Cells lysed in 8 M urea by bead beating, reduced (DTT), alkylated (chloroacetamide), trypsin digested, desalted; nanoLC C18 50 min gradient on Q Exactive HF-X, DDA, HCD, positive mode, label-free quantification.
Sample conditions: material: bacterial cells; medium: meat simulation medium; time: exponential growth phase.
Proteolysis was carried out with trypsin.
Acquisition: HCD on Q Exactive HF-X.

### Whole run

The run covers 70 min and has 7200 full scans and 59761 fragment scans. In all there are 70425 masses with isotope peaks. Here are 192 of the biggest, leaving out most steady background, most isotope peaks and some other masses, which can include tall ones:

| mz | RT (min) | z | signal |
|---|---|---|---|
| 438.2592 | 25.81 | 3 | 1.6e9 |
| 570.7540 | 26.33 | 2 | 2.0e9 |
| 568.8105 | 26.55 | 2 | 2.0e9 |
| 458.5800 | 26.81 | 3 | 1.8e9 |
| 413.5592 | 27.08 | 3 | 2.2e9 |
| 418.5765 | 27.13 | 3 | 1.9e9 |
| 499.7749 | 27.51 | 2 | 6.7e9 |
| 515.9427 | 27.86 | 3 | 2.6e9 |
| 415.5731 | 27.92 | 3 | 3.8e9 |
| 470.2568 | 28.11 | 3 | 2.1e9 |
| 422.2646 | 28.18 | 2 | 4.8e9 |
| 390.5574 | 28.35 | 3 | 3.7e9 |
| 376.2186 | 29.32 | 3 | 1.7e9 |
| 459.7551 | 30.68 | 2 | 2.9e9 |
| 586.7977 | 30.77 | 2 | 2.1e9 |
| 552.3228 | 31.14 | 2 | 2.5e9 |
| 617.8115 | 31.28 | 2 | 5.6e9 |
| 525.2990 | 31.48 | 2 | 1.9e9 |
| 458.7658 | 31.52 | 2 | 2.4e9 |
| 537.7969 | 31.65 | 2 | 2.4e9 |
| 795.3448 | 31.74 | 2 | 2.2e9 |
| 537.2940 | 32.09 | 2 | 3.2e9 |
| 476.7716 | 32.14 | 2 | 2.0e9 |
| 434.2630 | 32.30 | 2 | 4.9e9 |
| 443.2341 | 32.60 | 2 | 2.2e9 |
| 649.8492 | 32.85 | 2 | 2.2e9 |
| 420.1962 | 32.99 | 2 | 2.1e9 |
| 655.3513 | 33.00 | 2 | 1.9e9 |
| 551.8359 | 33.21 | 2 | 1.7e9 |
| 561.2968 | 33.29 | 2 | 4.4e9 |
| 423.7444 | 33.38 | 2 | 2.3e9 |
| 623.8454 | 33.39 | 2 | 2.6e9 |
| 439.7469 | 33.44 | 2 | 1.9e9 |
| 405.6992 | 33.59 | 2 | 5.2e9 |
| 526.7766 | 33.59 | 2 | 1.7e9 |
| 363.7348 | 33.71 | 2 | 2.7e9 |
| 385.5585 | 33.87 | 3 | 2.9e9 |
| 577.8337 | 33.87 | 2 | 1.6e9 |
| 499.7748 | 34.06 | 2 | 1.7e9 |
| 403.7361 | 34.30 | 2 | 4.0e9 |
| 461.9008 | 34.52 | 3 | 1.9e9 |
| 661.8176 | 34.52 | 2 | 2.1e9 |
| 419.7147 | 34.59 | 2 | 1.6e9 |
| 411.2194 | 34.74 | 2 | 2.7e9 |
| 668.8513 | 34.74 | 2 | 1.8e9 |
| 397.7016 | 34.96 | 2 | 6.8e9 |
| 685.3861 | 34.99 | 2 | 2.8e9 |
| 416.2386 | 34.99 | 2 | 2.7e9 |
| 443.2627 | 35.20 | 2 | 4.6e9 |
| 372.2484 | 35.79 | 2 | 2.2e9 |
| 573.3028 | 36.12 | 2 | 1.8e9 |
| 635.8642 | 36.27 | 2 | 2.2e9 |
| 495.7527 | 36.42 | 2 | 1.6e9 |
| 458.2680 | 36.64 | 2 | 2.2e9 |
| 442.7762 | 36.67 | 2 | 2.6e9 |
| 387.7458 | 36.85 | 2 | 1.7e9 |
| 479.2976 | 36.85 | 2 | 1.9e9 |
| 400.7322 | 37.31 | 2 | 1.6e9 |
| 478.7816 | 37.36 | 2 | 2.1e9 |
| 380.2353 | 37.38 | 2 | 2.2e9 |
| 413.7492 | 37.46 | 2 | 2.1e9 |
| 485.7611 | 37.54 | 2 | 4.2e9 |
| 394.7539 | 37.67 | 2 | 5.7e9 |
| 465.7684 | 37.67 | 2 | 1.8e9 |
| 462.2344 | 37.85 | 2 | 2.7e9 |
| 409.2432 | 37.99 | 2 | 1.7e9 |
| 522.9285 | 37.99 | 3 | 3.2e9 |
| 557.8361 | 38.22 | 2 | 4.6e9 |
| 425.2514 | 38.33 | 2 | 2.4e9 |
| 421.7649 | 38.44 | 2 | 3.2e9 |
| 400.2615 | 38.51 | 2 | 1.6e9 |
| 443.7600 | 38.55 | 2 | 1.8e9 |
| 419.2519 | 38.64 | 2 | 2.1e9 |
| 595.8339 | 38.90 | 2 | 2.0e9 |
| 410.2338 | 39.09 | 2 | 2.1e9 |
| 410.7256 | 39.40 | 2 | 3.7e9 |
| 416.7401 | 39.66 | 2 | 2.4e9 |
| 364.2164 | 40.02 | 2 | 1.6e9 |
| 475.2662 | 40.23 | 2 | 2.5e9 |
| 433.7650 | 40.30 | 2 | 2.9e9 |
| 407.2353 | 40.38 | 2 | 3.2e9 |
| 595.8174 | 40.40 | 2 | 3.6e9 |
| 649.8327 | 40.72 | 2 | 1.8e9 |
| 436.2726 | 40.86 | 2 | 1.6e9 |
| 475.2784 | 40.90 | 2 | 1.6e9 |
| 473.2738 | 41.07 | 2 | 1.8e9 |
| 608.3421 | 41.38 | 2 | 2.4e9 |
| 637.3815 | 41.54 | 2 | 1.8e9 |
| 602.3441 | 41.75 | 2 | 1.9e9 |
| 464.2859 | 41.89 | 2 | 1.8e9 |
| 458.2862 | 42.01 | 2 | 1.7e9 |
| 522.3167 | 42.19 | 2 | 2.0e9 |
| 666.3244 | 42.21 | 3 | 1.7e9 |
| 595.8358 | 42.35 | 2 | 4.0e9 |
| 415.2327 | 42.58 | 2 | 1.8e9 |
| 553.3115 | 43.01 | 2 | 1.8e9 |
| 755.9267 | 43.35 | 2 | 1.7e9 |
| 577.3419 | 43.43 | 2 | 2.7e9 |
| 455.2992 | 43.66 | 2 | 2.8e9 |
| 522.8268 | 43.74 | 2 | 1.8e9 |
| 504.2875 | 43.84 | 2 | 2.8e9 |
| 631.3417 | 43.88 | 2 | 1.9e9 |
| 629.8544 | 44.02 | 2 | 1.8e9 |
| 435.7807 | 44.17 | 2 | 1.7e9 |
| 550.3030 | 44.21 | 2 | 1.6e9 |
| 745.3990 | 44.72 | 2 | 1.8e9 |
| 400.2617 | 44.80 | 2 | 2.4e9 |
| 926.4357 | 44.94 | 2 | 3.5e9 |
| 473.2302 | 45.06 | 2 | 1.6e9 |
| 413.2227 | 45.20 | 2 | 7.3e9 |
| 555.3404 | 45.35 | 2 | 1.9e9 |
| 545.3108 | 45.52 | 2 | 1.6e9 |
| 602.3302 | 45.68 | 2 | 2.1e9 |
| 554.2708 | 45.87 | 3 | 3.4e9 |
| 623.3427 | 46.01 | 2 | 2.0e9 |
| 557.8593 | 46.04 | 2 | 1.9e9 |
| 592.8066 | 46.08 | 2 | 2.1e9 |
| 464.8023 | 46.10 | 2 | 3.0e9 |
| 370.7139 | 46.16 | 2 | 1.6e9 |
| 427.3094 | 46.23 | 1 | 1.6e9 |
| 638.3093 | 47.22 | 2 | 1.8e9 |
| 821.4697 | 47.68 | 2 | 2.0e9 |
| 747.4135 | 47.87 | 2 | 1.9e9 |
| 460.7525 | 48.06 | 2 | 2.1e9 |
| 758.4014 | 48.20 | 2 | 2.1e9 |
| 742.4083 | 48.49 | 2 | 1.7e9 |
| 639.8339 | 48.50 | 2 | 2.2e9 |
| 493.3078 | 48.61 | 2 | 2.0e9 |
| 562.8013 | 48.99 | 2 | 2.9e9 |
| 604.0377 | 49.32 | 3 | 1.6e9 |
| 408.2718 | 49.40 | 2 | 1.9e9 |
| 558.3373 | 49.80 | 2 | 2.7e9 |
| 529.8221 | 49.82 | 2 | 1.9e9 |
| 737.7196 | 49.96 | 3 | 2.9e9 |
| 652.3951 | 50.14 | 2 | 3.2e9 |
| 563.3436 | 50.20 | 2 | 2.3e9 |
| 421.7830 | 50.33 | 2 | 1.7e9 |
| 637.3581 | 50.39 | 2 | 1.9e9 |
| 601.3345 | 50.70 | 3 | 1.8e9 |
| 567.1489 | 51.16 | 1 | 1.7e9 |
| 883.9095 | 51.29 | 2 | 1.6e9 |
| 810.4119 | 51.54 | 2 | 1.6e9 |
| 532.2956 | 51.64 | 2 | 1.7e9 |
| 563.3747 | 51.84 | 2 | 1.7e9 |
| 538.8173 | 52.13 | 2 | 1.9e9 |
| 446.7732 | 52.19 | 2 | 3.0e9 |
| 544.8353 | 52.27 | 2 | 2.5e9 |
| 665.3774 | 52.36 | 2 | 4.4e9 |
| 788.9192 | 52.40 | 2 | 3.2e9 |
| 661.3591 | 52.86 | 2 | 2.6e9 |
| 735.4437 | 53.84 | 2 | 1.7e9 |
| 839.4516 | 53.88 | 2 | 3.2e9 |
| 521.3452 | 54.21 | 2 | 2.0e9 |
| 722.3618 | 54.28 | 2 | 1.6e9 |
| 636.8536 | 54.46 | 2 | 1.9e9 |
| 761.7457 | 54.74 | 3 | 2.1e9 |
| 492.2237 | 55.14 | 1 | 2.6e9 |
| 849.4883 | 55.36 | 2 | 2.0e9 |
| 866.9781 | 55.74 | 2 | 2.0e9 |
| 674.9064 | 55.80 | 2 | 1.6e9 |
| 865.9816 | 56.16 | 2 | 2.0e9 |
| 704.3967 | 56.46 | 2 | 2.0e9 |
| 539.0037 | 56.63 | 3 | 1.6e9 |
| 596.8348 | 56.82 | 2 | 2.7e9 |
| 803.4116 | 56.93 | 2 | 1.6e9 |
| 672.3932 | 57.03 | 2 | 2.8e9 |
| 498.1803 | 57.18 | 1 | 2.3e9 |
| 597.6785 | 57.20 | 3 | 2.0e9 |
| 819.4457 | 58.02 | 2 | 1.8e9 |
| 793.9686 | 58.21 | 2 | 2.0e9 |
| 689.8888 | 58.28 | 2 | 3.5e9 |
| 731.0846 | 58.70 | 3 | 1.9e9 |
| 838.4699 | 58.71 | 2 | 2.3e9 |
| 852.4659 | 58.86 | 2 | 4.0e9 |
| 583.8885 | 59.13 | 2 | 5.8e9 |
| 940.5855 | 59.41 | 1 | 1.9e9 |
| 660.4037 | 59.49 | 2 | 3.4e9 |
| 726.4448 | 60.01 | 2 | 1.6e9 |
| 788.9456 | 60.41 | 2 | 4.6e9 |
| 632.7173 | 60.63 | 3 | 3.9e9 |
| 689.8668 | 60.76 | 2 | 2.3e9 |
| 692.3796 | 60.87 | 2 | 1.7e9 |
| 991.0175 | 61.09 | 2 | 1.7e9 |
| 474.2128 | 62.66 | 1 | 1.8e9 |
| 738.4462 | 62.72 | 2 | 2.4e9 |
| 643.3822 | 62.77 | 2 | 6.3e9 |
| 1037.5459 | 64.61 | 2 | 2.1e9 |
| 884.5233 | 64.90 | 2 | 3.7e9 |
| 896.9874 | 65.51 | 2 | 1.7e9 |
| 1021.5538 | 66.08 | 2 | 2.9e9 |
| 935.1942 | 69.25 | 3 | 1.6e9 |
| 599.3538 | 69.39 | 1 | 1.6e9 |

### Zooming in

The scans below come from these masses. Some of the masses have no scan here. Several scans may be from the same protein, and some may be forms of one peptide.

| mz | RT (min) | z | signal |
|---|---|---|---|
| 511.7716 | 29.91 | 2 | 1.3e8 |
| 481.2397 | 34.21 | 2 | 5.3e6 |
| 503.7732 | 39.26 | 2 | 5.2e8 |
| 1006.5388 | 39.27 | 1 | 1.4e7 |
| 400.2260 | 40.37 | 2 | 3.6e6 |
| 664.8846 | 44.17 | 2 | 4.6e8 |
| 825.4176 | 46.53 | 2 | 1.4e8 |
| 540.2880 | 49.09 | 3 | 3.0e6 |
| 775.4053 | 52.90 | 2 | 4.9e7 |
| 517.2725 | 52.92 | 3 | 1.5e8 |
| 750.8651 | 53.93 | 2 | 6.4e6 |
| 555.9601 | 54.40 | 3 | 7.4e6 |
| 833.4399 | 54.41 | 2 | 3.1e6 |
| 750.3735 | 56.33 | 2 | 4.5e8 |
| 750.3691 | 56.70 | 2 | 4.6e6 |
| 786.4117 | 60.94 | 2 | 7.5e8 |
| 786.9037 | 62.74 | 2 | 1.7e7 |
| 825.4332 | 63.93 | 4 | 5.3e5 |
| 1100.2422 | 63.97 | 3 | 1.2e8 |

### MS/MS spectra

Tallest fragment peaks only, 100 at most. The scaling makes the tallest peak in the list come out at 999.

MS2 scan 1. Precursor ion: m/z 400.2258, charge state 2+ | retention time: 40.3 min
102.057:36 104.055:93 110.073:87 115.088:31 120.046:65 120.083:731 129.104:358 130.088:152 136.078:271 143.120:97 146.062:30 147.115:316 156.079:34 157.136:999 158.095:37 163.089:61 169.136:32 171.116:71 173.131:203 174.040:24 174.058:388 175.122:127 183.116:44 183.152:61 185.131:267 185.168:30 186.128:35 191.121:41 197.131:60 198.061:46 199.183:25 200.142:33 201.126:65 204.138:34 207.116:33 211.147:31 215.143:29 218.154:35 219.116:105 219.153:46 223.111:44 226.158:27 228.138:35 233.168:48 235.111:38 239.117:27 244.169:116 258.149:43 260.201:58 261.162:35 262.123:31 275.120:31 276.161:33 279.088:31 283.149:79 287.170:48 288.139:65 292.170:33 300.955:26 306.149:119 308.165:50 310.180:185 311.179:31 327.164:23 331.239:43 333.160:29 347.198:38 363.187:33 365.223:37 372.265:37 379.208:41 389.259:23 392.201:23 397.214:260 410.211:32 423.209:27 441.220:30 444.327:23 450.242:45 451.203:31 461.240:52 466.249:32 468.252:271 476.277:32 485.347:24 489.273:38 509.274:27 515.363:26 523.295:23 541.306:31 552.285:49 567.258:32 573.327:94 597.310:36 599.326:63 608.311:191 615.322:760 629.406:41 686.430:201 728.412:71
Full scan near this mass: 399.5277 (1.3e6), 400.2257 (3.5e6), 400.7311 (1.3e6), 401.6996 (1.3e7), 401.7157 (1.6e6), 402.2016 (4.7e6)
Ions assigned:
120.083  F immonium
129.104  y1-18
130.088  y1-17
136.078  Y immonium
147.115  y1
157.136  a2
185.131  b2
191.121  int FA-28
219.116  int FA
233.168  int LF-28
261.162  int LF
288.139  int FAS-18
292.170  y2-18
306.149  int FAS
308.165  y5(2+)
310.180  y2
379.208  y3-18
397.214  y3
450.242  y4-18
468.252  y4
597.310  y5-18
615.322  y5
728.412  y6
Best match: ALFASYK (0.99)
Source protein: Transketolase (tkt, A0A1D2K664)

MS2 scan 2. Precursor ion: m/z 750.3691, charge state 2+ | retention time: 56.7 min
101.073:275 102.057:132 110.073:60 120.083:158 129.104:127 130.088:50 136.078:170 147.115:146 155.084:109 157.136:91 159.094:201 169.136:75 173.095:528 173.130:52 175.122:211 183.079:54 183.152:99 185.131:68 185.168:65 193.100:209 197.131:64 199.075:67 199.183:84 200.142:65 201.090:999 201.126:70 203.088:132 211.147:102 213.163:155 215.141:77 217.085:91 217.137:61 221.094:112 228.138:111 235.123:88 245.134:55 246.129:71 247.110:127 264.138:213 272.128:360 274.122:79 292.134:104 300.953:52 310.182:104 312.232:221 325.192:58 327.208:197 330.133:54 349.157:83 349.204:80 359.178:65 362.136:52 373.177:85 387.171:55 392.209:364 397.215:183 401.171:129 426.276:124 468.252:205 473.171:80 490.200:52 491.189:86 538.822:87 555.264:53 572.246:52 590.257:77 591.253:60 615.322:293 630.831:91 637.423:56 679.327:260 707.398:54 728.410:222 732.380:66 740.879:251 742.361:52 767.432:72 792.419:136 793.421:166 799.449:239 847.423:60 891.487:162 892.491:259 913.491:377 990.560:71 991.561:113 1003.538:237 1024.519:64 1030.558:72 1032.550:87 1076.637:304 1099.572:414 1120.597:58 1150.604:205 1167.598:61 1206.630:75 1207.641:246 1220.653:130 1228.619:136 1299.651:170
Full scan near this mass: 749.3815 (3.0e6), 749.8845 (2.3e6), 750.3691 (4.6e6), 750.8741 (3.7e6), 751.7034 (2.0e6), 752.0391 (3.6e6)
Against scan 1, this peptide measures about 700.29 Da heavier. Shared peaks include scan 1's y1, y2, y3, y4, y5 and y6.
Ions assigned:
102.057  E immonium
120.083  F immonium
129.104  y1-18
130.088  y1-17
136.078  Y immonium
147.115  y1
159.094  W immonium
173.095  a2
183.079  b2-18
201.090  b2
272.128  b3
310.182  y2
330.133  int EAE
373.177  a4
387.171  int AEW
397.215  y3
401.171  b4
468.252  y4
615.322  y5
728.410  y6
799.449  y7
913.491  y8
1099.572  y9
1228.619  y10
1299.651  y11
Best match: AEAEWNALFASYK (0.90)
Source protein: Transketolase (tkt, A0A1D2K664)

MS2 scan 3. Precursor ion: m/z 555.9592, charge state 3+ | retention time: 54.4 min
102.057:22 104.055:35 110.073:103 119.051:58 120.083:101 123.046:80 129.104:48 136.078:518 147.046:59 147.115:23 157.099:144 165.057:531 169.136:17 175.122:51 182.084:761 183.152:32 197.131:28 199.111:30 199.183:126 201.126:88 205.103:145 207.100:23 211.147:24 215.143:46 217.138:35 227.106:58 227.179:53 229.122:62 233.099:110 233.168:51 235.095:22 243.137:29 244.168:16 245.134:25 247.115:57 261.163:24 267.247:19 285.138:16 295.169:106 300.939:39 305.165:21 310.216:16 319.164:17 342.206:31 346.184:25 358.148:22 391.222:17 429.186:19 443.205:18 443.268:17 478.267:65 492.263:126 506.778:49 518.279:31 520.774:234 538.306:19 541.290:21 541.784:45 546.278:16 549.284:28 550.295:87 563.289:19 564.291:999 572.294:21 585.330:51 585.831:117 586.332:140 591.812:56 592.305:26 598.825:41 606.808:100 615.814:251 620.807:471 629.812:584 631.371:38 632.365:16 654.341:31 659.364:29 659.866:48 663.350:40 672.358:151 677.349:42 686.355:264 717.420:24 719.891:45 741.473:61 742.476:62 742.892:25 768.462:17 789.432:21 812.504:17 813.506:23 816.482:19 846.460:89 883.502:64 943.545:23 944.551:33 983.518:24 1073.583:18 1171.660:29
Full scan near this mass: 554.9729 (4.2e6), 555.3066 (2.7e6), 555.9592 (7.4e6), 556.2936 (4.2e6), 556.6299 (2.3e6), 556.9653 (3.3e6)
Ions assigned:
104.055  M immonium
110.073  H immonium
120.083  F immonium
136.078  Y immonium
182.084  y1
199.183  int LL-28
201.126  int LS
217.138  int ML-28
227.179  int LL
245.134  int ML
295.169  y2
492.263  b9(2+)
518.279  b4
520.774  b10(2+)
564.291  b11(2+)
620.807  b12-18(2+)
629.812  b12(2+)
631.371  b5
677.349  b13-18(2+)
686.355  b13(2+)
742.892  b14(2+)
789.432  b7
846.460  b8
983.518  b9
Best match: DRFVLSAGHGSMLLY (0.99)
Source protein: Transketolase (tkt, A0A1D2K664)

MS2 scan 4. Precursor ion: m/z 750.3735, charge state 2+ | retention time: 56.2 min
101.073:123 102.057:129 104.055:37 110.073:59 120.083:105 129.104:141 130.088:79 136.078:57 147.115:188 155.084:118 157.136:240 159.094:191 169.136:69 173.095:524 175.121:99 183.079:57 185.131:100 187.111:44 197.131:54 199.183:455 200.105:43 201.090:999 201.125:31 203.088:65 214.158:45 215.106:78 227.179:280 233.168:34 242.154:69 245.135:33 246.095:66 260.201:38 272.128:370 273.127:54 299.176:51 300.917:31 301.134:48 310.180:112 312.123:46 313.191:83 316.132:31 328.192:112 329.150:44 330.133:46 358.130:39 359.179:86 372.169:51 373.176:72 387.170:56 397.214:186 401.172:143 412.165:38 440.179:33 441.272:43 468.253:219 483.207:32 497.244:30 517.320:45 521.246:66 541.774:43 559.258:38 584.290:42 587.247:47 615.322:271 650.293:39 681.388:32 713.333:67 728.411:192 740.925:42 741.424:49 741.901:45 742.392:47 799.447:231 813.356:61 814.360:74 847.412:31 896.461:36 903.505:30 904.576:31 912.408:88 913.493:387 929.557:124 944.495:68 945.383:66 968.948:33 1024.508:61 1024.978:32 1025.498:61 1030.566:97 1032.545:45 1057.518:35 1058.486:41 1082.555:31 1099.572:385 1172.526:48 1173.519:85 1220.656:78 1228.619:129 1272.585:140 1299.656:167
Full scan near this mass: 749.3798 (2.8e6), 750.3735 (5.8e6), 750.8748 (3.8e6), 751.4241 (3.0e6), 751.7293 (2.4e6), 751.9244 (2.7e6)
The same precursor as scan 2. Recurring here: that scan's y4, y5, y6, y7, y8, y9, y10 and y11.
Ions assigned:
102.057  E immonium
120.083  F immonium
129.104  y1-18
130.088  y1-17
136.078  Y immonium
147.115  y1
157.136  int AL-28
159.094  W immonium
173.095  a2
183.079  b2-18
185.131  int AL
201.090  b2
272.128  b3
299.176  int NAL
301.134  int WN
310.180  y2
312.123  int EAE-18
316.132  int EW
330.133  int EAE
372.169  int WNA
373.176  a4
387.170  int AEW
397.214  y3
401.172  b4
468.253  y4
541.774  y9-17(2+)
615.322  y5
728.411  y6
799.447  y7
896.461  y8-17
913.493  y8
1082.555  y9-17
1099.572  y9
1228.619  y10
1299.656  y11
Best match: AEAEWNALFASYK (0.99)
Source protein: Transketolase (tkt, A0A1D2K664)

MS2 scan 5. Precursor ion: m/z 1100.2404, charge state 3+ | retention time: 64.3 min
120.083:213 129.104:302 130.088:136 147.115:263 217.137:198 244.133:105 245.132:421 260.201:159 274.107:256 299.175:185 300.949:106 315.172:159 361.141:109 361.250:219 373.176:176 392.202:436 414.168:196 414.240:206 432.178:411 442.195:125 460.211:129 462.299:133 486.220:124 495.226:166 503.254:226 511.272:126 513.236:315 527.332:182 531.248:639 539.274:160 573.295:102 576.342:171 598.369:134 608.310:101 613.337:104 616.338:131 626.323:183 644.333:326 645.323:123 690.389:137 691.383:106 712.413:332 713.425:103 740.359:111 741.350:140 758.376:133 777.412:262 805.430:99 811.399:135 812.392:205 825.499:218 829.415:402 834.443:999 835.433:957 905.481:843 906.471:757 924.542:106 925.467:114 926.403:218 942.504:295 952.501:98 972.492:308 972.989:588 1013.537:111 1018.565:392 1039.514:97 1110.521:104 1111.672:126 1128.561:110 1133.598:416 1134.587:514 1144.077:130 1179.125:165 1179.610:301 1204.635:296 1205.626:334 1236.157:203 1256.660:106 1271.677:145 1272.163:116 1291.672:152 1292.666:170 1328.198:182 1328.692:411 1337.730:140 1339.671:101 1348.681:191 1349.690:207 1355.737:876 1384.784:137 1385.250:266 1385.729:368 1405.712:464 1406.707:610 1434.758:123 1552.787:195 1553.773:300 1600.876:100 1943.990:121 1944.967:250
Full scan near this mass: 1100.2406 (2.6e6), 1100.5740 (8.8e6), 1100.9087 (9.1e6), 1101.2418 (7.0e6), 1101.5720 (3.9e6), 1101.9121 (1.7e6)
Ions assigned:
120.083  F immonium
129.104  y1-18
130.088  y1-17
147.115  y1
217.137  int PF-28
244.133  int DK
245.132  int PF
260.201  y2
274.107  int SGE
299.175  int INA
315.172  int ADK
361.141  int SSGE
361.250  y3
373.176  int SGEV
392.202  int PFF
414.168  b5-18
414.240  int ADKV
432.178  b5
462.299  y4
503.254  a6
513.236  b6-18
531.248  b6
539.274  int PFFF
576.342  y5
616.338  a7
626.323  b7-18
644.333  b7
690.389  y6
741.350  b8-17
758.376  b8
811.399  b9-18
812.392  b9-17
829.415  b9
834.443  y8
905.481  y9
925.467  b10-17
942.504  b10
972.492  y19(2+)
972.989  y19(2+) iso1
1013.537  b11
1018.565  y10
1128.561  b12
1133.598  y11
1134.587  y22-18(2+)
1204.635  y12
1256.660  b13
1291.672  y13
1292.666  y13 iso1
1328.198  y26(2+)
1328.692  y26(2+) iso1
1337.730  b14-18
1348.681  y14
1349.690  y14 iso1
1355.737  b14
1405.712  y15
1406.707  y15 iso1
1552.787  y16
1943.990  y19
Best match: ASSGEVINAIADKVPFFFGGSADLAGSNNTTIK (0.99)
Source protein: Transketolase (tkt, A0A1D2K664)

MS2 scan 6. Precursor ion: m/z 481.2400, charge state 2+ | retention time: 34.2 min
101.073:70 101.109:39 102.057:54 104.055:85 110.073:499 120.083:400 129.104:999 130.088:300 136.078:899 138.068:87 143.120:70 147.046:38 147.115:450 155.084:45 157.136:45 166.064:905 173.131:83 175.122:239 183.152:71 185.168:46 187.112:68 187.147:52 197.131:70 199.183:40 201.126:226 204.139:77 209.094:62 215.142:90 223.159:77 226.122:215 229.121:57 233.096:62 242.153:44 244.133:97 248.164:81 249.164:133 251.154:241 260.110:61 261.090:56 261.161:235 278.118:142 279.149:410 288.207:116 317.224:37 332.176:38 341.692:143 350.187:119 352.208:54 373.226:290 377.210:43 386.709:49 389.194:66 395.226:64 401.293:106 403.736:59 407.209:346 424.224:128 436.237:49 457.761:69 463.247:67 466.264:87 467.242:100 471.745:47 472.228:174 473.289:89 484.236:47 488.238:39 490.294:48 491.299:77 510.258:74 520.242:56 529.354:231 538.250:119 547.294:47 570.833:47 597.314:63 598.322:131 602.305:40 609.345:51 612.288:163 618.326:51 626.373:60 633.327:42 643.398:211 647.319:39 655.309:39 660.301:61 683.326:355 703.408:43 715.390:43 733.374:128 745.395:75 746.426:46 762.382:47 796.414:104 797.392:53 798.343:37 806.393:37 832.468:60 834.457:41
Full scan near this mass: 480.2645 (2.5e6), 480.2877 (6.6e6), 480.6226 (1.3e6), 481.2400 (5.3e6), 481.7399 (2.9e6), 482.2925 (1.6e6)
Ions assigned:
101.109  K immonium
104.055  M immonium
110.073  H immonium
129.104  y1-18
130.088  y1-17
136.078  Y immonium
138.068  a1
147.115  y1
166.064  b1
242.153  int LAG
244.133  y2-17
251.154  a2
260.110  int AGM
261.161  y2
278.118  int YN
279.149  b2
332.176  b3-18
350.187  b3
389.194  b4-18
407.209  b4
424.224  y3
472.228  precursor-18(2+)
510.258  a5
520.242  b5-18
538.250  b5
612.288  y5
683.326  y6
796.414  y7
798.343  b7-17
Best match: (+27.99)-HLAGMYNK (0.90)
Source protein: Transketolase (tkt, A0A1D2K664)

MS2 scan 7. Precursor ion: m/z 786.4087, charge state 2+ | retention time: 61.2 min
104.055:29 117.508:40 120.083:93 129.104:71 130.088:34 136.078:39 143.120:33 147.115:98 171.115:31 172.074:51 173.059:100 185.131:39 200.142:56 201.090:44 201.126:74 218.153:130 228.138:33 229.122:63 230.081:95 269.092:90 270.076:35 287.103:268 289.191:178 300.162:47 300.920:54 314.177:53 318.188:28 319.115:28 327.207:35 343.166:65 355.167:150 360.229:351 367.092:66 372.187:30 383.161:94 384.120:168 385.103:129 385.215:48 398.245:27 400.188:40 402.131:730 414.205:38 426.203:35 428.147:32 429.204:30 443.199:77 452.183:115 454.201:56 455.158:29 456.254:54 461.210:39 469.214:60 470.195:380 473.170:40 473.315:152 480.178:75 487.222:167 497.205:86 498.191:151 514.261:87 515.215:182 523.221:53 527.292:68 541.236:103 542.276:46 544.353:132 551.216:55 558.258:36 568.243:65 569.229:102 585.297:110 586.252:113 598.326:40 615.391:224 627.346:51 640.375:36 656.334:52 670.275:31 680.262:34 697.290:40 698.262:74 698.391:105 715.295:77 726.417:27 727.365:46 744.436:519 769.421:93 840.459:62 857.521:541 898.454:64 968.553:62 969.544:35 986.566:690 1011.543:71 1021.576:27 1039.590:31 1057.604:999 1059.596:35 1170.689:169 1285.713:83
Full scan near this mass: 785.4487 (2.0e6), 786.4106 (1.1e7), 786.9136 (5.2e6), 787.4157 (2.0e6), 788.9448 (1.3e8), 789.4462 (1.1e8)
Ions assigned:
129.104  y1-18
130.088  y1-17
147.115  y1
172.074  int GN
173.059  b2
185.131  int LA
200.142  y2-18
201.090  int AE
201.126  y2-17
218.153  y2
229.122  int DL
230.081  int ND
269.092  b3-18
270.076  b3-17
287.103  b3
289.191  y3
300.162  int DLA
314.177  int LAE
327.207  int AAIA
343.166  int NDL
360.229  y4
384.120  b4-18
385.103  b4-17
385.215  int IEAA
400.188  int GNDL
402.131  b4
414.205  int NDLA
429.204  int DLAE
473.315  y5
487.222  a5
497.205  b5-18
498.191  b5-17
515.215  b5
544.353  y6
558.258  a6
568.243  b6-18
569.229  b6-17
586.252  b6
615.391  y7
697.290  b7-18
715.295  b7
744.436  y8
857.521  y9
968.553  y10-18
969.544  y10-17
986.566  y10
1039.590  y11-18
1057.604  y11
1170.689  y12
1285.713  y13
Best match: DGNDLAEIEAAIAAAK (0.99)
Source protein: Transketolase (tkt, A0A1D2K664)

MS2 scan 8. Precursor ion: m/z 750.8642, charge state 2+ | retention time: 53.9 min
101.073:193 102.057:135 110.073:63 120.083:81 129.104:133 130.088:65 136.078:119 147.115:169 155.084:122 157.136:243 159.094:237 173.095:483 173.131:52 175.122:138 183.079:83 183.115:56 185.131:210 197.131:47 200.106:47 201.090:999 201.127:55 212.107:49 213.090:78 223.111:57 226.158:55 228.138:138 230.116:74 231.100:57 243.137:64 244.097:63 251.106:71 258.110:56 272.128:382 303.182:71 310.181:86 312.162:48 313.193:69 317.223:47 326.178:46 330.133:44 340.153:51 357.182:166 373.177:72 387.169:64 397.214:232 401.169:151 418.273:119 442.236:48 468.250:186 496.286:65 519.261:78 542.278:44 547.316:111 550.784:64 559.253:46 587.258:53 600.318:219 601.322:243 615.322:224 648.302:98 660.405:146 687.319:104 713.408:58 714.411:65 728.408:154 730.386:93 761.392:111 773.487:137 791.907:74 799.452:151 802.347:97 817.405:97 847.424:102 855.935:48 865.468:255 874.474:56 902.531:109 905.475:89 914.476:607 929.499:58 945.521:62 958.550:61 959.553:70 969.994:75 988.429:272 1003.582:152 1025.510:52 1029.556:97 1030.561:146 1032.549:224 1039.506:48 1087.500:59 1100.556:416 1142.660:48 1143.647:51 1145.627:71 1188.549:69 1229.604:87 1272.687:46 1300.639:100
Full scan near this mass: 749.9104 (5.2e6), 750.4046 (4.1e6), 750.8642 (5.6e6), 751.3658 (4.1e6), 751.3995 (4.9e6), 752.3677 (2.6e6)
Compared with scan 4, the neutral mass is about 0.98 Da heavier. Recurring here: scan 4's b4, y1, y2, y3, y4, y5, y6 and y7. Moved by the same mass: scan 4's y8 to 914.476, y9 to 1100.556, y10 to 1229.604, y11 to 1300.639.
Ions assigned:
102.057  E immonium
120.083  F immonium
129.104  y1-18
130.088  y1-17
136.078  Y immonium
147.115  y1
157.136  int AL-28
159.094  W immonium
173.095  a2
183.079  b2-18
185.131  int AL
201.090  b2
223.111  int SY-28
251.106  int SY
272.128  b3
310.181  y2
330.133  int EAE
373.177  a4
387.169  int AEW
397.214  y3
401.169  b4
468.250  y4
550.784  y9(2+)
587.258  b5
615.322  y5
728.408  y6
799.452  y7
914.476  y8
1100.556  y9
1229.604  y10
1300.639  y11
Best match: AEAEWN(+0.98)ALFASYK (0.99)
Source protein: Transketolase (tkt, A0A1D2K664)

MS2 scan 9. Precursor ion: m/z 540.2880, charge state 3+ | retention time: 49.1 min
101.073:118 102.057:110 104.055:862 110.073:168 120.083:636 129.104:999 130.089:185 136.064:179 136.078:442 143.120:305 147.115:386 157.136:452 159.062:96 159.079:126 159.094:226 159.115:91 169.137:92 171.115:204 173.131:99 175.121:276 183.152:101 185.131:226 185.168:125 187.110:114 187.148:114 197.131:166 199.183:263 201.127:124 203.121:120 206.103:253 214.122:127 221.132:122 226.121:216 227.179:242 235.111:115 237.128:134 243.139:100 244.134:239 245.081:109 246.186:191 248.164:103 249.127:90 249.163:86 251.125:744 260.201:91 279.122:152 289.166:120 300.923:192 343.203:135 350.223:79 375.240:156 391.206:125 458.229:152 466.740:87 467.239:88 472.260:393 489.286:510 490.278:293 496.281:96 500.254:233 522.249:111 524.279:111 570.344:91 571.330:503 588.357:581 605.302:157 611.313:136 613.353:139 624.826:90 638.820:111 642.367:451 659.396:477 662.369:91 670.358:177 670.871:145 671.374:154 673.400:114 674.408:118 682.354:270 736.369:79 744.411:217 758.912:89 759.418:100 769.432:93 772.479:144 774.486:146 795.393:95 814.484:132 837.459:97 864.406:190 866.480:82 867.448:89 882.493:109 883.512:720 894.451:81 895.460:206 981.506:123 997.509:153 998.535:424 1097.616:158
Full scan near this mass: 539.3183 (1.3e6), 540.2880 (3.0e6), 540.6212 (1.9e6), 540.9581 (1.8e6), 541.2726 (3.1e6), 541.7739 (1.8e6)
Ions assigned:
104.055  M immonium
120.083  F immonium
175.121  y1
251.125  a2
279.122  b2
343.203  int DKV
375.240  y3
391.206  int FDK
458.229  int DKVD
472.260  y4-17
489.286  y4
522.249  b4
570.344  y5-18
571.330  y5-17
588.357  y5
613.353  y11(2+)
642.367  y6-17
659.396  y6
662.369  y12-17(2+)
670.871  y12(2+)
671.374  y12(2+) iso1
744.411  y13(2+)
772.479  y7
866.480  y8-17
883.512  y8
981.506  y9-17
998.535  y9
1097.616  y10
Best match: MFDKVDQ(-17.03)LAVNSIR (0.70)
Source protein: Transketolase (tkt, A0A1D2K664), if the peptide is right

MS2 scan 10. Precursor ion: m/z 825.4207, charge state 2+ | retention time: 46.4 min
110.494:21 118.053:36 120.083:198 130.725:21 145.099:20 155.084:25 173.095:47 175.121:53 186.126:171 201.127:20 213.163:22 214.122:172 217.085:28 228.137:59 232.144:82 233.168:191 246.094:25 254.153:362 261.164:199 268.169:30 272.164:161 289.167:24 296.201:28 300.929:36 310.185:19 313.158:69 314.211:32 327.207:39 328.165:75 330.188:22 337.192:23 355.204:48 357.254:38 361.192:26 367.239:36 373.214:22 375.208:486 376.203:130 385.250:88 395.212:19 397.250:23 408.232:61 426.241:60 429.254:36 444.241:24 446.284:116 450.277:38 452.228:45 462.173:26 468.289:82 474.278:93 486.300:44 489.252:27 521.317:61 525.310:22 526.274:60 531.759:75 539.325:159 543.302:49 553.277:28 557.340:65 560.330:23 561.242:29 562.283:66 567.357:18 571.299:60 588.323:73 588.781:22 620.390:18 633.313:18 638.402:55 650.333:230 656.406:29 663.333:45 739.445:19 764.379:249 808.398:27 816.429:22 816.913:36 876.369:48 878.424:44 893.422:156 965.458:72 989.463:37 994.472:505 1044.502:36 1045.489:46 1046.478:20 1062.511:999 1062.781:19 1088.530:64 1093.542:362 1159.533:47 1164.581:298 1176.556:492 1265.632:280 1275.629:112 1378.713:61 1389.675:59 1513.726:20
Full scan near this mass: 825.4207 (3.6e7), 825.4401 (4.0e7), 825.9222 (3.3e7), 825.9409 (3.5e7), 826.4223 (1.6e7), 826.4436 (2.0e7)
Ions assigned:
120.083  F immonium
175.121  y1
186.126  int NV-28
214.122  int NV
228.137  int LN
233.168  a2
261.164  b2
289.167  y2
327.207  int LNV
328.165  int NVN
375.208  b3
376.203  y3
446.284  a4
474.278  b4
531.759  y9(2+)
560.330  a5
562.283  y4
571.299  b5-17
588.323  b5
588.781  y10(2+)
663.333  y5
764.379  y6
878.424  y7
965.458  y8
1044.502  y9-18
1045.489  y9-17
1062.511  y9
1159.533  y10-17
1176.556  y10
1275.629  y11
1389.675  y12
Best match: FLNVNPSNTTWSNR (0.99)
Source protein: Transketolase (tkt, A0A1D2K664)
Likely co-fragmented peptide: ATVLTAVTENPTGYGR, 2+, precursor 825.44. Ions: b2 173.095, y2 232.144, b3 272.164, b4 385.250, y3 395.212, b5 486.300, y5 553.277, b6 557.340, y6 650.333, b7 656.406, y8 893.422, y9 994.472, y10 1093.542, y11 1164.581, y12 1265.632, y13 1378.713

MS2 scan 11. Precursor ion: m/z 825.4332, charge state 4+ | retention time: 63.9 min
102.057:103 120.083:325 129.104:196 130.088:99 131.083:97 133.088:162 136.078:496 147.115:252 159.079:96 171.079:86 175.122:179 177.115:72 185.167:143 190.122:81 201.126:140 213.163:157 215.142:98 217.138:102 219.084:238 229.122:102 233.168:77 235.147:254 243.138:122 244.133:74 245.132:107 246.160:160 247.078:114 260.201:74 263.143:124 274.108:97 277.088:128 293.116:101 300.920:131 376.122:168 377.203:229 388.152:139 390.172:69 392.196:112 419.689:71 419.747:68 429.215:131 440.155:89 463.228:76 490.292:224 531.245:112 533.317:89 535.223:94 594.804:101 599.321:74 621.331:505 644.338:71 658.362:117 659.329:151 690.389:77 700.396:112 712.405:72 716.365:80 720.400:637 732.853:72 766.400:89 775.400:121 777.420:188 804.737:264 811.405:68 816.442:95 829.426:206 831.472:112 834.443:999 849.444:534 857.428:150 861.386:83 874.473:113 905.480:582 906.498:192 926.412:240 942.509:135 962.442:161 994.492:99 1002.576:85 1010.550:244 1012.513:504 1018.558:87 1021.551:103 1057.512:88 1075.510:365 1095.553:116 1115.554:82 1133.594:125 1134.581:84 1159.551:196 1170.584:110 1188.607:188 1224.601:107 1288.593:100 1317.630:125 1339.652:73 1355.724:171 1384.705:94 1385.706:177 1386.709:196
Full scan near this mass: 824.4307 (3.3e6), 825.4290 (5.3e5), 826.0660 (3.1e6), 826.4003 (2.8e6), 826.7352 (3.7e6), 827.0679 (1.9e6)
The same neutral mass as scan 5, in a different charge state and at about the same time. The peaks in common include scan 5's b14, y1, y2, y6, y8, y9, y10 and y11.
Ions assigned:
102.057  E immonium
120.083  F immonium
129.104  y1-18
130.088  y1-17
131.083  a2
147.115  y1
159.079  b2
260.201  y2
274.108  int SGE
531.245  b6
644.338  b7
690.389  y6
777.420  y7
811.405  b9-18
816.442  y8-18
829.426  b9
834.443  y8
905.480  y9
942.509  b10
1018.558  y10
1133.594  y11
1134.581  y22-18(2+)
1170.584  y23-17(2+)
1188.607  b24-18(2+)
1355.724  b14
Best match: ASSGEVINAIADKVPFFFGGSADLAGSNNTTIK (0.90)
Source protein: Transketolase (tkt, A0A1D2K664)
Likely co-fragmented peptide: DMELDKETLLEM(+15.99)YEVMLMAR, 3+, precursor 826.07. Ions: y1 175.122, y2 246.160, b2 247.078, b3 376.122, y3 377.203, y5 621.331, y6 720.400, y7 849.444, y8 1012.513, b9 1075.510, y9 1159.551, y10 1288.593

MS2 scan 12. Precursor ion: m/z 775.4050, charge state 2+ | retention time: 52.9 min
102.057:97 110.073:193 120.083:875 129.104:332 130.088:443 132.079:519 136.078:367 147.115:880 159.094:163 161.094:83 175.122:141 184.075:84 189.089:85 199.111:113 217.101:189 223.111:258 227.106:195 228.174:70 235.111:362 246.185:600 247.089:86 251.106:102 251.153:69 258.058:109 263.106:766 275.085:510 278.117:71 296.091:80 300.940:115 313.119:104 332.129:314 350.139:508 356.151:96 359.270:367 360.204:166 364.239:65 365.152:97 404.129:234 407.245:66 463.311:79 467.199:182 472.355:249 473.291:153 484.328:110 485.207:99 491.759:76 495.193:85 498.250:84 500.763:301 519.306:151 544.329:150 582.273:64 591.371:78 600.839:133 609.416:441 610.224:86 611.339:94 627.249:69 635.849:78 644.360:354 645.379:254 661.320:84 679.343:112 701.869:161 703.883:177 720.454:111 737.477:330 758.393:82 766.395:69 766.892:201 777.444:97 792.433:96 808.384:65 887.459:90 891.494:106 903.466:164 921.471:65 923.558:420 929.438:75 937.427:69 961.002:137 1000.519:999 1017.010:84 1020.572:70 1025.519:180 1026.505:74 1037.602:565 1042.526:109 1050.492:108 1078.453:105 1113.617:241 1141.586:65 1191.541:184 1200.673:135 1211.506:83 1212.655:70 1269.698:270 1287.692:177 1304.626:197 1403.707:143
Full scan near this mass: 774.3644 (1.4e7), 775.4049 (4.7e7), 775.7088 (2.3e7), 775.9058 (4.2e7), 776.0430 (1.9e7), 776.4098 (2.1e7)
Ions assigned:
110.073  H immonium
120.083  F immonium
129.104  y1-18
130.088  y1-17
136.078  Y immonium
147.115  y1
159.094  W immonium
223.111  int SY-28
228.174  y2-18
235.111  a2
246.185  y2
251.106  int SY
251.153  int HL
263.106  b2
278.117  int YN
332.129  b3-18
350.139  b3
359.270  y3
364.239  int HLL
365.152  int SYN
463.311  int HLLV
472.355  y4
495.193  b4-18
519.306  y8(2+)
600.839  y9(2+)
609.416  y5
610.224  b5-17
627.249  b5
644.360  y10(2+)
701.869  y11(2+)
720.454  y6-17
737.477  y6
766.395  precursor-18(2+)
766.892  precursor-17(2+)
923.558  y7
1020.572  y8-17
1037.602  y8
1078.453  b8
1191.541  b9
1200.673  y9
1269.698  y10-18
1287.692  y10
1304.626  b10
Best match: FDSYNWQHLLVK (0.99)
Source protein: Transketolase (tkt, A0A1D2K664)

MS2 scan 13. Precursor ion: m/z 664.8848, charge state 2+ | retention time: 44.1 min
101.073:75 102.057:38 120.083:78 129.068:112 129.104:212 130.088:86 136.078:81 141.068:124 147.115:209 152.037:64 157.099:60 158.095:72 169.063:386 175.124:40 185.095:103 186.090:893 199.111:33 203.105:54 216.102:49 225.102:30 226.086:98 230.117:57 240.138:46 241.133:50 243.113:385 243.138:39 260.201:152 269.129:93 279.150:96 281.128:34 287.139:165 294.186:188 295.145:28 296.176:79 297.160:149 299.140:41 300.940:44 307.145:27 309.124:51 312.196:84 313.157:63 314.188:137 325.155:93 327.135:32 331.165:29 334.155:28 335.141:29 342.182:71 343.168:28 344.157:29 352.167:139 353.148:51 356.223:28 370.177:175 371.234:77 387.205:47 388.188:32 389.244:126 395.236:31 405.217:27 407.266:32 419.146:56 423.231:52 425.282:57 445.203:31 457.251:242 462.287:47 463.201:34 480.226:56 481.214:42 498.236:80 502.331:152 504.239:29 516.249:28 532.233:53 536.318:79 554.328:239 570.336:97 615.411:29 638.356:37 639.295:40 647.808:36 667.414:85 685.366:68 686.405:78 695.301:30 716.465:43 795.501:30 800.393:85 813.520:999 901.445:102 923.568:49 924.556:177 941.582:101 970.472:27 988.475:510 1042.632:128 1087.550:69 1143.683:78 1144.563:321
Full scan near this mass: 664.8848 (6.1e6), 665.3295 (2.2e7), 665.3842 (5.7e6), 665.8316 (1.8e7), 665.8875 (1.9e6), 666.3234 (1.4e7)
Ions assigned:
101.073  Q immonium
102.057  E immonium
129.104  y1-18
130.088  y1-17
147.115  y1
158.095  a2
169.063  b2-17
185.095  int TT-18
186.090  b2
199.111  int PT
203.105  int TT
216.102  int NT
230.117  int TQ
243.138  int IE
260.201  y2
269.129  b3-18
287.139  b3
312.196  int PTI
313.157  int TTQ-18
331.165  int TTQ
356.223  int IIE
370.177  b4-18
371.234  y3-18
388.188  b4
389.244  y3
407.266  y7(2+)
425.282  int PTII
462.287  y8-18(2+)
498.236  b5-18
502.331  y4
516.249  b5
554.328  int PTIIE
615.411  y5
667.414  int PTIIEI
716.465  y6
813.520  y7
923.568  y8-18
924.556  y8-17
941.582  y8
1042.632  y9
1143.683  y10
Best match: ANTTQPTIIEIK (0.99)
Source protein: Transketolase (tkt, A0A1D2K664)
Likely co-fragmented peptide: GQGVSTDDIYFK, 2+, precursor 665.33. Ions: b3 243.113, y2 294.186, b4 342.182, y3 457.251, y4 570.336, y5 685.366, y6 800.393, y7 901.445, y8 988.475, y9 1087.550, y10 1144.563

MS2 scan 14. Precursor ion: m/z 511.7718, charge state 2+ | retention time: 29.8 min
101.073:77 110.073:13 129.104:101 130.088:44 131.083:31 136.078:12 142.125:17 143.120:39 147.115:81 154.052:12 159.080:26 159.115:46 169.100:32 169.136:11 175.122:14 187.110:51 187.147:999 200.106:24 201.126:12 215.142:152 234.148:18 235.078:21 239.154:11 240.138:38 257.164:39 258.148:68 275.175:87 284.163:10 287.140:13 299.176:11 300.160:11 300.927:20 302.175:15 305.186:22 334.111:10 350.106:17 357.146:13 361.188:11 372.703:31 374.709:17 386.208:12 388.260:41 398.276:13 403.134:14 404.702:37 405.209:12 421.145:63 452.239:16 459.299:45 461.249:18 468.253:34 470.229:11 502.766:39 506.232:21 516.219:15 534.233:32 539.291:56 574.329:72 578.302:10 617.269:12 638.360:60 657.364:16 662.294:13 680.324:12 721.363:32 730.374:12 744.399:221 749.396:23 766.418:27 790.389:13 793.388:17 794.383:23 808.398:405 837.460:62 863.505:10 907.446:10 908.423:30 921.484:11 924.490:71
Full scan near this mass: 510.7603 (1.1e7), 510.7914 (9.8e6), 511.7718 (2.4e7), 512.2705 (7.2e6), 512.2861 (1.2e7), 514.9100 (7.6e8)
Ions assigned:
101.073  Q immonium
129.104  y1-18
130.088  y1-17
147.115  y1
187.147  a2
201.126  int LS
215.142  b2
235.078  int SM(+15.99)
257.164  y2-18
258.148  y2-17
275.175  y2
284.163  b3-18
300.160  int DAI
302.175  b3
334.111  int M(+15.99)DA
350.106  int SM(+15.99)D
361.188  y6(2+)
372.703  y7-64(2+)
388.260  y3
404.702  y7(2+)
421.145  int SM(+15.99)DA
452.239  y8-18(2+)
459.299  y4
461.249  y8(2+)
502.766  precursor-18(2+)
574.329  y5
617.269  b6-18
657.364  y6-64
721.363  y6
744.399  y7-64
790.389  y7-18
808.398  y7
921.484  y8
Best match: TLSM(+15.99)DAIQK (0.99)
Source protein: Transketolase (tkt, A0A1D2K664)
Likely co-fragmented peptide: VSAQVAYASK, 2+, precursor 512.28. Ions: b2 187.110, y2 234.148, y3 305.186, b4 386.208, y4 468.253, y5 539.291, y6 638.360, y7 766.418, y8 837.460, y9 924.490

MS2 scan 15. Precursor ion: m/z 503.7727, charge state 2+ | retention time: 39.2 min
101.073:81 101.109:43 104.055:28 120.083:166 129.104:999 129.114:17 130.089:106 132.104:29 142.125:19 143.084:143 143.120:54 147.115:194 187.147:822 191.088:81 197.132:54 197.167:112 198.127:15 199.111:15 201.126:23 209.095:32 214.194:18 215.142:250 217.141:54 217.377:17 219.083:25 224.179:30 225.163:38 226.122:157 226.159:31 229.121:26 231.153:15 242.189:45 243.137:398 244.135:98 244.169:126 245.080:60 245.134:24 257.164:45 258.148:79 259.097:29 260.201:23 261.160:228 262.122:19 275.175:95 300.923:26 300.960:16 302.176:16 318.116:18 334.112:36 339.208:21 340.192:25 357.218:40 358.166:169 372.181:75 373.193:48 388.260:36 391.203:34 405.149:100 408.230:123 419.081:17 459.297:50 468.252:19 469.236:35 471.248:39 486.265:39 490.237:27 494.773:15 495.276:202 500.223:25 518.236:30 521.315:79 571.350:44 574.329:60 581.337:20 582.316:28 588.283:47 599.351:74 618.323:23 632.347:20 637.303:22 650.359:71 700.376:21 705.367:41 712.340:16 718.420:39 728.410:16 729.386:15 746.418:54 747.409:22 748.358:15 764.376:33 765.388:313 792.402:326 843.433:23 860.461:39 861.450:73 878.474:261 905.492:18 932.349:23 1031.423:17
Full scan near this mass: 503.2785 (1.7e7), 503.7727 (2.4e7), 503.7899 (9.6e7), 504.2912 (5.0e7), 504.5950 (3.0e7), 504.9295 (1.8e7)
Compared with scan 14, this peptide measures about 16.00 Da lighter. Recurring here: scan 14's b2, b3, y1, y2, y3, y4 and y5. Moved by the same mass: scan 14's y6 to 705.367, y7 to 792.402, y8 to 905.492.
Ions assigned:
101.073  Q immonium
101.109  K immonium
104.055  M immonium
129.104  y1-18
130.089  y1-17
147.115  y1
187.147  a2
197.132  b2-18
215.142  b2
257.164  y2-18
258.148  y2-17
275.175  y2
302.176  b3
318.116  int MDA
334.112  int SMD
388.260  y3
405.149  int SMDA
459.297  y4
494.773  precursor-18(2+)
574.329  y5
705.367  y6
792.402  y7
905.492  y8
Best match: TLSMDAIQK (0.99)
Source protein: Transketolase (tkt, A0A1D2K664)
Likely co-fragmented peptide: KLDELFNK, 2+, precursor 503.79. Ions: b2 242.189, y2 261.160, b3 357.218, y3 408.230, b4 486.265, y4 521.315, b5 599.351, y5 650.359, b6 746.418, y6 765.388, b7 860.461, y7 878.474

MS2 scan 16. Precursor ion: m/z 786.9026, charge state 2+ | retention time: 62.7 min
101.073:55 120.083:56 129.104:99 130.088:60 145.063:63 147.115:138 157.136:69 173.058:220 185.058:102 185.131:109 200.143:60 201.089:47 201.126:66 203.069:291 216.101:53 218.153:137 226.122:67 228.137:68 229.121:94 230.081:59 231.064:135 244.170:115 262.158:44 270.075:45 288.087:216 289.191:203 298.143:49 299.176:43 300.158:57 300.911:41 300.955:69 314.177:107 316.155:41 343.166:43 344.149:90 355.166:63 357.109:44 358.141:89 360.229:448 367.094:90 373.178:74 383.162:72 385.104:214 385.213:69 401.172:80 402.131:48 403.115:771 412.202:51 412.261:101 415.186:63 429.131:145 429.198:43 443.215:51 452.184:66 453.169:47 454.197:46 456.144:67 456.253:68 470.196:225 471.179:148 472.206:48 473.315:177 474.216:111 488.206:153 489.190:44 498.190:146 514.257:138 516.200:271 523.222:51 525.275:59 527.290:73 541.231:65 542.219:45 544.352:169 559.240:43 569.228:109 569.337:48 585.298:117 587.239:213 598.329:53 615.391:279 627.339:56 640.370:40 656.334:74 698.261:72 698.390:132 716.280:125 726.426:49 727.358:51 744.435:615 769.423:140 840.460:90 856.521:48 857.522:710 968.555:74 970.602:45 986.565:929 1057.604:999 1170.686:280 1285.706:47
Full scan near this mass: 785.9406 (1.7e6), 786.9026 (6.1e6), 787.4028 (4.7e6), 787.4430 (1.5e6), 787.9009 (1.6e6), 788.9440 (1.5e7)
Relative to scan 7, the neutral mass is about 0.99 Da heavier. Shared peaks include scan 7's y6, y7, y8, y9, y10, y11, y12 and y13. Moved by the same mass: scan 7's b3 to 288.087, b4 to 403.115, b5 to 516.200, b6 to 587.239, b7 to 716.280.
Ions assigned:
129.104  y1-18
130.088  y1-17
145.063  a2
147.115  y1
157.136  int LA-28
173.058  b2
185.131  int LA
200.143  y2-18
201.089  int AE
201.126  y2-17
203.069  int N(+0.98)D-28
218.153  y2
229.121  int DL
231.064  int N(+0.98)D
270.075  b3-18
288.087  b3
289.191  y3
300.158  int DLA
314.177  int LAE
344.149  int N(+0.98)DL
360.229  y4
385.104  b4-18
385.213  int IEAA
401.172  int GN(+0.98)DL
403.115  b4
415.186  int N(+0.98)DLA
473.315  y5
488.206  a5
498.190  b5-18
516.200  b5
544.352  y6
559.240  a6
569.228  b6-18
587.239  b6
615.391  y7
716.280  b7
726.426  y8-18
744.435  y8
857.522  y9
968.555  y10-18
986.565  y10
1057.604  y11
1170.686  y12
1285.706  y13
Best match: DGN(+0.98)DLAEIEAAIAAAK (0.99)
Source protein: Transketolase (tkt, A0A1D2K664)

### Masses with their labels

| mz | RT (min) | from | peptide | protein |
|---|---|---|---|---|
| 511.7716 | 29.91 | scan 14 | TLSM(+15.99)DAIQK | tkt |
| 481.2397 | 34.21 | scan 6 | (+27.99)-HLAGMYNK | tkt |
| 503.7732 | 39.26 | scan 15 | TLSMDAIQK | tkt |
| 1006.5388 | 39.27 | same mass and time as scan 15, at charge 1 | TLSMDAIQK | tkt |
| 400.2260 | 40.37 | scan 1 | ALFASYK | tkt |
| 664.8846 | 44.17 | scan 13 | ANTTQPTIIEIK | tkt |
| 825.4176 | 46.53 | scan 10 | FLNVNPSNTTWSNR | tkt |
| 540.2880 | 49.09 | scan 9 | MFDKVDQ(-17.03)LAVNSIR (uncertain) | tkt, if the peptide is right |
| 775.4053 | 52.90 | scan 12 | FDSYNWQHLLVK | tkt |
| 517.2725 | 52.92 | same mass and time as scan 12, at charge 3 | FDSYNWQHLLVK | tkt |
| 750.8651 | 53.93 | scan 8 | AEAEWN(+0.98)ALFASYK | tkt |
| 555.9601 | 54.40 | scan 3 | DRFVLSAGHGSMLLY | tkt |
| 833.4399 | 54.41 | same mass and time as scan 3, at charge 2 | DRFVLSAGHGSMLLY | tkt |
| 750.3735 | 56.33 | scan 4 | AEAEWNALFASYK | tkt |
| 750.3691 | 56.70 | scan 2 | AEAEWNALFASYK | tkt |
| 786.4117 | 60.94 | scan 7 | DGNDLAEIEAAIAAAK | tkt |
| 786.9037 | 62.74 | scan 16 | DGN(+0.98)DLAEIEAAIAAAK | tkt |
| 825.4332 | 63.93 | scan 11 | ASSGEVINAIADKVPFFFGGSADLAGSNNTTIK | tkt |
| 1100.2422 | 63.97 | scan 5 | ASSGEVINAIADKVPFFFGGSADLAGSNNTTIK | tkt |

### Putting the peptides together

- Scans 1, 2, 3, 4, 5, 6, 7, 8, 10, 11, 12, 13, 14, 15 and 16: 10 peptides of Transketolase (tkt, A0A1D2K664). These scans cover residues 15-23, 46-74, 134-141, 207-246, 306-318 and 357-389 of its 663 residues. Scan 9 may belong here too.